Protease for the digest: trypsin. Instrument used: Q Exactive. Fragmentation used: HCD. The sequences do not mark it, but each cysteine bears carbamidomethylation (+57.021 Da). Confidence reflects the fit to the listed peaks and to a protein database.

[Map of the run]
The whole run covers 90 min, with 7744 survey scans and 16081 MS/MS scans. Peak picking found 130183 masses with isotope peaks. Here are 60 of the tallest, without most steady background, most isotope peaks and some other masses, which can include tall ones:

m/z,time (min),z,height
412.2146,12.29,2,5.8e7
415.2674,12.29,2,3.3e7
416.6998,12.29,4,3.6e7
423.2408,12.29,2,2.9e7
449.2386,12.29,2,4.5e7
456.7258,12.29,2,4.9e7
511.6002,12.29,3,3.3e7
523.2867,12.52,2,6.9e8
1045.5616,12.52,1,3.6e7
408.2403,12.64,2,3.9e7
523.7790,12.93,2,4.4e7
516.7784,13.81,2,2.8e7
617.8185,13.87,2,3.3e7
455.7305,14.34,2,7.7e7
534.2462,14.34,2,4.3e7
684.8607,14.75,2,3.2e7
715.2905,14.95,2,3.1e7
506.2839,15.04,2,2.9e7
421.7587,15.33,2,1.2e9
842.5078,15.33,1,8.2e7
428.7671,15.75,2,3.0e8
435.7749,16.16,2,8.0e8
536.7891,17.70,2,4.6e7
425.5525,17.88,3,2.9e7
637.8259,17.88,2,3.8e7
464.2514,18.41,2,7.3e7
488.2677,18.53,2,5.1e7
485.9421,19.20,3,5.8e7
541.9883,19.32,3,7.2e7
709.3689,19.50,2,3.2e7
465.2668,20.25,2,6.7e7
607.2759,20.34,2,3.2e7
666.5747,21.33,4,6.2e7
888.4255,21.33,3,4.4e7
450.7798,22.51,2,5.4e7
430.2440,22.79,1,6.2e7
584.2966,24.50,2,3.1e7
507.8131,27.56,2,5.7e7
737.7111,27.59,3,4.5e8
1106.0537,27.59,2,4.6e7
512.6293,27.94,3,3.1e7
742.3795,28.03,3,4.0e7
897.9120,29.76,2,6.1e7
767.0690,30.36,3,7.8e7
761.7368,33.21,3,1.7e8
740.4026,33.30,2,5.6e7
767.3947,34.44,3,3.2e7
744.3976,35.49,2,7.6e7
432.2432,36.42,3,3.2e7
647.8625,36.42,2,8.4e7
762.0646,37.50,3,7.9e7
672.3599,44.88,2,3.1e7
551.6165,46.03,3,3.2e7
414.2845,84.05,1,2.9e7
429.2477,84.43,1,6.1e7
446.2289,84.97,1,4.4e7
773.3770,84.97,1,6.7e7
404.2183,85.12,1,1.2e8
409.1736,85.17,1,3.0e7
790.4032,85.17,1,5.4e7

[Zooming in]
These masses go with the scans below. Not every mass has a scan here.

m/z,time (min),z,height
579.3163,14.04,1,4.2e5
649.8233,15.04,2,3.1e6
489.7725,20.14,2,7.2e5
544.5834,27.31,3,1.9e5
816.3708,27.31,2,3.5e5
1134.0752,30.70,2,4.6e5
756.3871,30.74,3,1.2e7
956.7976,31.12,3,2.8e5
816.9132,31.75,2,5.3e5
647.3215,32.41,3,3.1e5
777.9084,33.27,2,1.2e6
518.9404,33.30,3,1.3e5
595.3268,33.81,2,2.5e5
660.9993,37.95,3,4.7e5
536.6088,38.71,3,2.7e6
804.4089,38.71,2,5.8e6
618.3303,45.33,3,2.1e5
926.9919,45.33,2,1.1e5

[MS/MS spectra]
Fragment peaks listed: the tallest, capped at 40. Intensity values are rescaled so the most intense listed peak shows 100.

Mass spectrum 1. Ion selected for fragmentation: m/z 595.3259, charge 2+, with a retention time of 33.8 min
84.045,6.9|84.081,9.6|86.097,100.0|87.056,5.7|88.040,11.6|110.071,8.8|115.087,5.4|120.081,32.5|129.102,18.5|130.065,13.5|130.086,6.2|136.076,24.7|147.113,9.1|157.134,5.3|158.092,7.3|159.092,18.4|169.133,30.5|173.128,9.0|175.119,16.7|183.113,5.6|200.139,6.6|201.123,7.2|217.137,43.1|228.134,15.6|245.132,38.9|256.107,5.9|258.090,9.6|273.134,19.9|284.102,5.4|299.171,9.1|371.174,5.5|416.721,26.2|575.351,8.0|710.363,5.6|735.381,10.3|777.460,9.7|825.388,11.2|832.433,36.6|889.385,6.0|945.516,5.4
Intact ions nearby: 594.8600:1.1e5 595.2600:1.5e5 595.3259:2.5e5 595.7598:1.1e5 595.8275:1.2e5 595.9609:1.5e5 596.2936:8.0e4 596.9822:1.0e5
Annotation: 175.119 [y1] | 575.351 [y5] | 735.381 [y6] | 832.433 [y7] | 416.721 [y7^2] | 945.516 [y8] | 245.132 [b2] | 158.092 [y1-17] | 217.137 [a2] | 173.128 [internal IS-28] | 183.113 [internal IS-18] | 201.123 [internal IS] | 258.090 [internal PC] | 371.174 [internal LPC] | 86.097 [immonium L/I]
Ranking: {"LMLPCLISSR": "99%"}

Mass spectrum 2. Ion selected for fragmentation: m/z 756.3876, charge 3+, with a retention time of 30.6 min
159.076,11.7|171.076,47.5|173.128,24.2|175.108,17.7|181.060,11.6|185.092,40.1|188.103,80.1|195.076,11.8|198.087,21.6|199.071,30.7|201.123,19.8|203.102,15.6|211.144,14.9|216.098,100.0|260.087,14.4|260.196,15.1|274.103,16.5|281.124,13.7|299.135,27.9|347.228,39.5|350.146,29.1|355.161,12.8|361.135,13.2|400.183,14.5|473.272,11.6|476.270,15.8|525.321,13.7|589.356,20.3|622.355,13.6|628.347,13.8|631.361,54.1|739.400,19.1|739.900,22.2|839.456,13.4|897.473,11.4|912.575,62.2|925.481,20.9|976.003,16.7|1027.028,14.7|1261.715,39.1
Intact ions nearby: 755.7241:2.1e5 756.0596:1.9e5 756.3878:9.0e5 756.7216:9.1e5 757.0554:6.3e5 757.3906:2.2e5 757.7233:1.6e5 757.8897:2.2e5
Annotation: 260.196 [y2] | 347.228 [y3] | 476.270 [y4] | 589.356 [y5] | 912.575 [y8] | 525.321 [y9^2] | 1261.715 [y11] | 631.361 [y11^2] | 739.400 [y13^2] | 839.456 [y15^2] | 925.481 [y17^2] | 976.003 [y18^2] | 216.098 [b2] | 622.355 [y11-18^2] | 198.087 [b2-18] | 199.071 [b2-17] | 299.135 [b3-18] | 400.183 [b4-18] | 188.103 [a2] | 159.076 [internal TG] | 173.128 [internal SL-28] | 175.108 [internal TT-28] | 185.092 [internal TT-18] | 201.123 [internal SL] | 203.102 [internal TT] | 211.144 [internal PL] | 260.087 [internal GDS] | 274.103 [internal TGD] | 350.146 [internal PDH] | 361.135 [internal TGDS] | 739.900 [y13^2+i]
Ranking: {"NTTTGDSLTDPDHPLILESLK": "99%"}

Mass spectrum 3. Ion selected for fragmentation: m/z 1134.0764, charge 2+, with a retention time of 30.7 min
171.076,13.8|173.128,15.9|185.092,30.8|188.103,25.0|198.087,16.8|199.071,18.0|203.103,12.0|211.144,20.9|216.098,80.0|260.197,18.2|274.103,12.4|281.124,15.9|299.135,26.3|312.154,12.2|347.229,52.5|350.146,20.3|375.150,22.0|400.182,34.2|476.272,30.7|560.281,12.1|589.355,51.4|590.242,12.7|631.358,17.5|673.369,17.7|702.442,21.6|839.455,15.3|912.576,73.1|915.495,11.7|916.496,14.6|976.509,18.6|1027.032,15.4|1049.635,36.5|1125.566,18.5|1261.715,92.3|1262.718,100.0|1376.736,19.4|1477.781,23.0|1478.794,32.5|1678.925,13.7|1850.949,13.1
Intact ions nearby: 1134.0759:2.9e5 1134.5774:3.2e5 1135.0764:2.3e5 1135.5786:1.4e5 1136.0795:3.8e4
The same neutral mass as scan 2, at another charge and at about the same time. The peaks in common include that scan's y2, y3, y4, y5, y8, y11, y11^2 and y15^2.
Annotation: 260.197 [y2] | 347.229 [y3] | 476.272 [y4] | 589.355 [y5] | 702.442 [y6] | 912.576 [y8] | 1049.635 [y9] | 1261.715 [y11] | 631.358 [y11^2] | 1376.736 [y12] | 1477.781 [y13] | 839.455 [y15^2] | 216.098 [b2] | 590.242 [b6] | 198.087 [b2-18] | 199.071 [b2-17] | 299.135 [b3-18] | 400.182 [b4-18] | 188.103 [a2] | 1125.566 [prec-17^2] | 185.092 [internal TT-18] | 203.103 [internal TT] | 211.144 [internal PL] | 274.103 [internal TGD] | 350.146 [internal PDH] | 375.150 [internal TTGD] | 560.281 [internal PDHPL] | 673.369 [internal PDHPLI] | 1262.718 [y11+i] | 1478.794 [y13+i]
Ranking: {"NTTTGDSLTDPDHPLILESLK": "99%"}

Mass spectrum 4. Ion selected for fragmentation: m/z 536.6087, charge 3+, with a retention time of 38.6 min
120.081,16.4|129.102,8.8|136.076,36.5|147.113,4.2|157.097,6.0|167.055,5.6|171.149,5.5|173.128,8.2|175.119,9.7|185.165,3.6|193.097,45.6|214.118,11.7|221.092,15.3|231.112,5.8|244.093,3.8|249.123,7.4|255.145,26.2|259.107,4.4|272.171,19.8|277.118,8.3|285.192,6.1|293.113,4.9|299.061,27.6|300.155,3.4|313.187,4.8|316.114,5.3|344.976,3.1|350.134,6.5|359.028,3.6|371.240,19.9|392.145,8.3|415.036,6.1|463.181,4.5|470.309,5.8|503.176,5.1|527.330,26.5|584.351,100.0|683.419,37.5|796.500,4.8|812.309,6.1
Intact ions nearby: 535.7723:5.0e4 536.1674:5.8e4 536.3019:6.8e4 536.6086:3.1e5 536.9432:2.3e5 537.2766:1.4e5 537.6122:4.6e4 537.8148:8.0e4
Annotation: 175.119 [y1] | 272.171 [y2] | 371.240 [y3] | 470.309 [y4] | 527.330 [y5] | 584.351 [y6] | 683.419 [y7] | 796.500 [y8] | 221.092 [b2] | 350.134 [b3] | 812.309 [b7] | 255.145 [y2-17] | 193.097 [a2] | 129.102 [internal VG-28] | 157.097 [internal VG] | 214.118 [internal VGG] | 249.123 [internal EF-28] | 259.107 [internal EF-18] | 277.118 [internal EF] | 293.113 [internal YE] | 300.155 [internal DAI] | 313.187 [internal VGGV] | 316.114 [internal EDA] | 392.145 [internal FED] | 463.181 [internal FEDA] | 120.081 [immonium F] | 136.076 [immonium Y]
Ranking: {"GYEFEDAIVGGVVPR": "99%"}

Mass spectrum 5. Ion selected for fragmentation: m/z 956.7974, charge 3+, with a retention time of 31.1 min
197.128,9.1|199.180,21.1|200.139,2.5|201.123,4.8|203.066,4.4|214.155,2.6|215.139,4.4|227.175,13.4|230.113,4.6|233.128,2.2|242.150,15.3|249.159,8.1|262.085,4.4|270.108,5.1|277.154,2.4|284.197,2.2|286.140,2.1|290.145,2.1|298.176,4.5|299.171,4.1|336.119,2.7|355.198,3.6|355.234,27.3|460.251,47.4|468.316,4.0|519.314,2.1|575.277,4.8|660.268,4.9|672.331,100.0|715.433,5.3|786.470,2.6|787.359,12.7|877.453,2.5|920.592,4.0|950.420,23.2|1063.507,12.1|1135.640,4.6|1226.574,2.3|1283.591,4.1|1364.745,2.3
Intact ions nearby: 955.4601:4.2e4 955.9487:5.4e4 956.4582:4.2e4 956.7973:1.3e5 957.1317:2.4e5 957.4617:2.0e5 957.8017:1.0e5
Annotation: 290.145 [y2] | 460.251 [y4] | 575.277 [y5] | 672.331 [y6] | 787.359 [y7] | 950.420 [y8] | 1063.507 [y9] | 1226.574 [y10] | 1283.591 [y11] | 227.175 [b2] | 355.234 [b3] | 468.316 [b4] | 920.592 [b9] | 199.180 [a2] | 197.128 [internal PV] | 200.139 [internal AK] | 201.123 [internal VT] | 203.066 [internal SD] | 214.155 [internal LQ-28] | 242.150 [internal LQ] | 249.159 [internal YI-28] | 262.085 [internal TC] | 270.108 [internal PDG] | 277.154 [internal YI] | 286.140 [internal DGI] | 298.176 [internal PVT] | 299.171 [internal QLG] | 336.119 [internal DGY] | 660.268 [internal PVTCSD]
Ranking: {"LLQLGAKPVTCSDSDGYIYDPDGIDR": "50%", "LIQLGAKPVTCSDSDGYIYDPDGIDR": "50%"}
Leucine and isoleucine cannot be told apart here.

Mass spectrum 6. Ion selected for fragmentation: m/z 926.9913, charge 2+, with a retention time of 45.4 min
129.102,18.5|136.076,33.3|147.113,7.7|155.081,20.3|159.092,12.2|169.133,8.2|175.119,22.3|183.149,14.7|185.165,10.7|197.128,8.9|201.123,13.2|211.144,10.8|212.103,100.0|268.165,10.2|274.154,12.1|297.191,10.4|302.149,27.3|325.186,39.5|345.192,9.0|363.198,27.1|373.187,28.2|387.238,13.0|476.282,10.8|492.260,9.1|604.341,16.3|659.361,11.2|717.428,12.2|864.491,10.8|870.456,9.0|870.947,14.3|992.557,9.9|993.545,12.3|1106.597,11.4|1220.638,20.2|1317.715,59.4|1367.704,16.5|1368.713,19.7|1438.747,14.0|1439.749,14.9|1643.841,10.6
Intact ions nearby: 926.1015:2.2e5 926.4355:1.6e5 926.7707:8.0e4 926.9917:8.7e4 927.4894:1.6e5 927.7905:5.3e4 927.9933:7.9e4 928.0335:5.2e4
Annotation: 175.119 [y1] | 363.198 [y3] | 476.282 [y4] | 604.341 [y5] | 717.428 [y6] | 864.491 [y7] | 992.557 [y8] | 1106.597 [y9] | 1220.638 [y10] | 1367.704 [y11] | 1438.747 [y12] | 870.456 [y15^2] | 211.144 [b2] | 268.165 [b3] | 345.192 [y3-18] | 183.149 [a2] | 302.149 [internal PGF] | 373.187 [internal PGFA] | 1368.713 [y11+i] | 1439.749 [y12+i]
Ranking: {"LPGFAFNNQFIQISTR": "99%"}

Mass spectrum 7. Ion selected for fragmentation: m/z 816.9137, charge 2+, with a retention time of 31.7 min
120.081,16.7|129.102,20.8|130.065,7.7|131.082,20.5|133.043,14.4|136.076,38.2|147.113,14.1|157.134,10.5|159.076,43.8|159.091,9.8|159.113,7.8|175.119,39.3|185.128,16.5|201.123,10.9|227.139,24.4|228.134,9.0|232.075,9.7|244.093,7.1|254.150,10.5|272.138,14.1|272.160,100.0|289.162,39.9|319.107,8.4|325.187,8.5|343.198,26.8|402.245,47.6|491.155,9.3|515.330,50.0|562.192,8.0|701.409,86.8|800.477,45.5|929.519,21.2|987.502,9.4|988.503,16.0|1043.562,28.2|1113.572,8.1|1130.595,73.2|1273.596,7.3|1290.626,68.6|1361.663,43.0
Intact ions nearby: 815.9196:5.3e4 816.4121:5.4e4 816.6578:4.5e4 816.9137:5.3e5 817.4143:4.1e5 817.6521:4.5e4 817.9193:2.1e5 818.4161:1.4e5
Annotation: 175.119 [y1] | 289.162 [y2] | 402.245 [y3] | 515.330 [y4] | 701.409 [y5] | 800.477 [y6] | 929.519 [y7] | 1043.562 [y8] | 1130.595 [y9] | 1290.626 [y10] | 1361.663 [y11] | 159.076 [b2] | 272.160 [b3] | 343.198 [b4] | 272.138 [y2-17] | 1113.572 [y9-17] | 1273.596 [y10-17] | 254.150 [b3-18] | 325.187 [b4-18] | 131.082 [a2] | 157.134 [internal AL-28] | 185.128 [internal AL] | 228.134 [internal LN] | 232.075 [internal AC] | 244.093 [internal NE] | 319.107 [internal ACS] | 491.155 [internal CSNE] | 133.043 [immonium C(cam)] | 159.091 [immonium W]
Ranking: {"SALACSNEVWLLNR": "99%"}

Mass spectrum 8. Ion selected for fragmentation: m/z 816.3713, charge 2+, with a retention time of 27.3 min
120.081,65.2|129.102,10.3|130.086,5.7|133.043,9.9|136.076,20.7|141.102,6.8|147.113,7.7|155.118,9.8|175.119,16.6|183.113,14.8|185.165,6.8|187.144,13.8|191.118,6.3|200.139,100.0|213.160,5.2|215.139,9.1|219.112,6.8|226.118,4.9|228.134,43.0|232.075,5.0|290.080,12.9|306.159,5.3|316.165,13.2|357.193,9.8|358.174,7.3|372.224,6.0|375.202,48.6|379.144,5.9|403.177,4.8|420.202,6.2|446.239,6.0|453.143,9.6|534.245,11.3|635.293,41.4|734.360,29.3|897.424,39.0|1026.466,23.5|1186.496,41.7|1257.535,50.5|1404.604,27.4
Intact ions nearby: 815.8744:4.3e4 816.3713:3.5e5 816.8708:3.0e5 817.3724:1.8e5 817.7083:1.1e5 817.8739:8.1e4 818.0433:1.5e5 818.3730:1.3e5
Annotation: 175.119 [y1] | 306.159 [y2] | 420.202 [y3] | 534.245 [y4] | 635.293 [y5] | 734.360 [y6] | 897.424 [y7] | 1026.466 [y8] | 1186.496 [y9] | 1257.535 [y10] | 1404.604 [y11] | 228.134 [b2] | 375.202 [b3] | 446.239 [b4] | 403.177 [y3-17] | 357.193 [b3-18] | 358.174 [b3-17] | 200.139 [a2] | 191.118 [internal FA-28] | 219.112 [internal FA] | 232.075 [internal AC] | 290.080 [internal CE] | 379.144 [internal FAC] | 453.143 [internal CEY] | 120.081 [immonium F] | 133.043 [immonium C(cam)] | 136.076 [immonium Y]
Ranking: {"NLFACEYVTNNMR": "99%"}

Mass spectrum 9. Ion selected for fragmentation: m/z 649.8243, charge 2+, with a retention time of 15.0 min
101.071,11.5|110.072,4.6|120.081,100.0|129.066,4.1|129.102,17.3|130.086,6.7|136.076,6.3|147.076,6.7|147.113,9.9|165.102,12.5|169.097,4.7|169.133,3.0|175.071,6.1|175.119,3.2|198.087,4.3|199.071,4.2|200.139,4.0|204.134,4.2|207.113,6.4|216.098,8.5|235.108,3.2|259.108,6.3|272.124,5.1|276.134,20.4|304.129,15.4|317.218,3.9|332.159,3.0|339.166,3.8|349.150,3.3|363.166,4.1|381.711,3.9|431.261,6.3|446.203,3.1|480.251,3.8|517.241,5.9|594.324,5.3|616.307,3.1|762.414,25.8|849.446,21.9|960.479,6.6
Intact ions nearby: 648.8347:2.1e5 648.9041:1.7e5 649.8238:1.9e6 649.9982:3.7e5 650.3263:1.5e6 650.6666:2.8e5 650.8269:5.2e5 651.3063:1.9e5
Annotation: 147.113 [y1] | 317.218 [y3] | 431.261 [y4] | 594.324 [y5] | 762.414 [y7] | 381.711 [y7^2] | 849.446 [y8] | 175.071 [b2] | 129.102 [y1-18] | 130.086 [y1-17] | 960.479 [y9-17] | 480.251 [y9-18^2] | 304.129 [b3-18] | 147.076 [a2] | 169.097 [internal PA] | 198.087 [internal QS-18] | 207.113 [internal SF-28] | 216.098 [internal QS] | 235.108 [internal SF] | 276.134 [internal FQ] | 332.159 [internal PAY] | 349.150 [internal AYN] | 363.166 [internal SFQ] | 446.203 [internal PAYN] | 517.241 [internal PAYNA] | 616.307 [internal PAYNAV] | 101.071 [immonium Q] | 120.081 [immonium F] | 136.076 [immonium Y]
Ranking: {"SSFQSPAYNAVK": "99%"}

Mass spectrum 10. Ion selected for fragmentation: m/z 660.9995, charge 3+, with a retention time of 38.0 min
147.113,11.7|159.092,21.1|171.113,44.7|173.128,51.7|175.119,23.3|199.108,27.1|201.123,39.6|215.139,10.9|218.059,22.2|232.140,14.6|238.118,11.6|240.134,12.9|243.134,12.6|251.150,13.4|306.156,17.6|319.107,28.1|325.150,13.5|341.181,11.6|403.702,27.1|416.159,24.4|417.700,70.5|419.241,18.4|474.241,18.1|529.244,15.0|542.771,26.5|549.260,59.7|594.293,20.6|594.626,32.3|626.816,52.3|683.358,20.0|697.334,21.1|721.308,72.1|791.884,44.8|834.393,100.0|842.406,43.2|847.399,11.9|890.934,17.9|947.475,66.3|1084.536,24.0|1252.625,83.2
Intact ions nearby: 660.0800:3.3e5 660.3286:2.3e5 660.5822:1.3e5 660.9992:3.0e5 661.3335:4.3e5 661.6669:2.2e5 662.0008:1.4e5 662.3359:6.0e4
Annotation: 175.119 [y1] | 232.140 [y2] | 549.260 [y4] | 721.308 [y6] | 834.393 [y7] | 417.700 [y7^2] | 947.475 [y8] | 474.241 [y8^2] | 1084.536 [y9] | 542.771 [y9^2] | 1252.625 [y11] | 626.816 [y11^2] | 683.358 [y12^2] | 791.884 [y14^2] | 842.406 [y15^2] | 890.934 [y16^2] | 594.293 [y16^3] | 201.123 [b2] | 173.128 [a2] | 171.113 [internal LG] | 199.108 [internal PT] | 218.059 [internal GC] | 251.150 [internal HL] | 306.156 [internal PAH] | 319.107 [internal TGC] | 416.159 [internal PTGC] | 419.241 [internal LPAH] | 529.244 [internal PTGCL] | 159.092 [immonium W] | 594.626 [y16^3+i]
Ranking: {"ISPTGCLPAHLLGDMWGR": "99%"}

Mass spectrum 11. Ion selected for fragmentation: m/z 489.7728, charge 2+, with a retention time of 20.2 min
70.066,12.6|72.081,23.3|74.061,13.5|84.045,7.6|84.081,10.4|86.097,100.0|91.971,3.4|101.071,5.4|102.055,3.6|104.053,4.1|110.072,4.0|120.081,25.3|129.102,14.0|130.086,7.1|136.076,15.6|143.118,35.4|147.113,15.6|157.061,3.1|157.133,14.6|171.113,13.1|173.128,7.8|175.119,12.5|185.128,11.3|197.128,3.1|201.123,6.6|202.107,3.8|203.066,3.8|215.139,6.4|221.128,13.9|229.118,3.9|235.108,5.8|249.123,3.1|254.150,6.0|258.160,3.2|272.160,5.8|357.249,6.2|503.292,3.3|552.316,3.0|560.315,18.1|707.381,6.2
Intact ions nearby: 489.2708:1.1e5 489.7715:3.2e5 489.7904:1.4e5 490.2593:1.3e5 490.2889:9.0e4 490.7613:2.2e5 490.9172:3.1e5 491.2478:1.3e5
Annotation: 175.119 [y1] | 503.292 [y5] | 560.315 [y6] | 707.381 [y7] | 171.113 [b2] | 272.160 [b3] | 254.150 [b3-18] | 143.118 [a2] | 157.133 [internal LA-28] | 173.128 [internal SL-28] | 185.128 [internal LA] | 197.128 [internal LT-18] | 201.123 [internal SL] | 215.139 [internal LT] | 221.128 [internal TF-28] | 249.123 [internal TF] | 74.061 [immonium T] | 86.097 [immonium L/I] | 120.081 [immonium F]
Ranking: {"GLTFGGSLAR": "99%"}

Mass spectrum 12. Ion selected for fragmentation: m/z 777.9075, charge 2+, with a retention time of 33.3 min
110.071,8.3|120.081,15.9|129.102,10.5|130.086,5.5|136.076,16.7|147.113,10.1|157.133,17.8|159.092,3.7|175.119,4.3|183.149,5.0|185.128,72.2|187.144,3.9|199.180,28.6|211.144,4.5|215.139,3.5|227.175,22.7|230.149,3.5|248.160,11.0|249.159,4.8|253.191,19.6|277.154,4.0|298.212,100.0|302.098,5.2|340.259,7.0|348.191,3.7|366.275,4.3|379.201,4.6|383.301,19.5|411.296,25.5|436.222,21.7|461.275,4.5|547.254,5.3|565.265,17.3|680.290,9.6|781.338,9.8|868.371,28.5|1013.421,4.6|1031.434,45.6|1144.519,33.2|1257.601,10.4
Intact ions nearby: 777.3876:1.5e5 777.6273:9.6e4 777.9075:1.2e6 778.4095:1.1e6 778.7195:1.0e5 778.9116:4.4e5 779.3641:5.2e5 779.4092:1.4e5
Annotation: 147.113 [y1] | 248.160 [y2] | 379.201 [y3] | 436.222 [y4] | 565.265 [y5] | 680.290 [y6] | 781.338 [y7] | 868.371 [y8] | 1031.434 [y9] | 1144.519 [y10] | 1257.601 [y11] | 185.128 [b2] | 298.212 [b3] | 411.296 [b4] | 129.102 [y1-18] | 130.086 [y1-17] | 230.149 [y2-18] | 547.254 [y5-18] | 1013.421 [y9-18] | 157.133 [a2] | 383.301 [a4] | 199.180 [internal LI-28] | 227.175 [internal LI] | 249.159 [internal IY-28] | 277.154 [internal IY] | 302.098 [internal DEG] | 340.259 [internal LII] | 136.076 [immonium Y]
Ranking: {"LALIIYSTDEGMTK": "99%"}

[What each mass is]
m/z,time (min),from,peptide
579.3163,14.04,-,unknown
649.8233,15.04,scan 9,SSFQSPAYNAVK
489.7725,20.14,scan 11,GLTFGGSLAR
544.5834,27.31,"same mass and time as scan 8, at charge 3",NLFACEYVTNNMR
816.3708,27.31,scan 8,NLFACEYVTNNMR
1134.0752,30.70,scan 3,NTTTGDSLTDPDHPLILESLK
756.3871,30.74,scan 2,NTTTGDSLTDPDHPLILESLK
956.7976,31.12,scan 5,LLQLGAKPVTCSDSDGYIYDPDGIDR (I or L uncertain)
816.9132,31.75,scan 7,SALACSNEVWLLNR
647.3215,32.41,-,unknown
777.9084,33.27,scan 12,LALIIYSTDEGMTK
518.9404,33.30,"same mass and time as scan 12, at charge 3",LALIIYSTDEGMTK
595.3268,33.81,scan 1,LMLPCLISSR
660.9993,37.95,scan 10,ISPTGCLPAHLLGDMWGR
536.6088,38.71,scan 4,GYEFEDAIVGGVVPR
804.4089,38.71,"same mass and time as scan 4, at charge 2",GYEFEDAIVGGVVPR
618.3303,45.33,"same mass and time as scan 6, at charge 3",LPGFAFNNQFIQISTR
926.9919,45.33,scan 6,LPGFAFNNQFIQISTR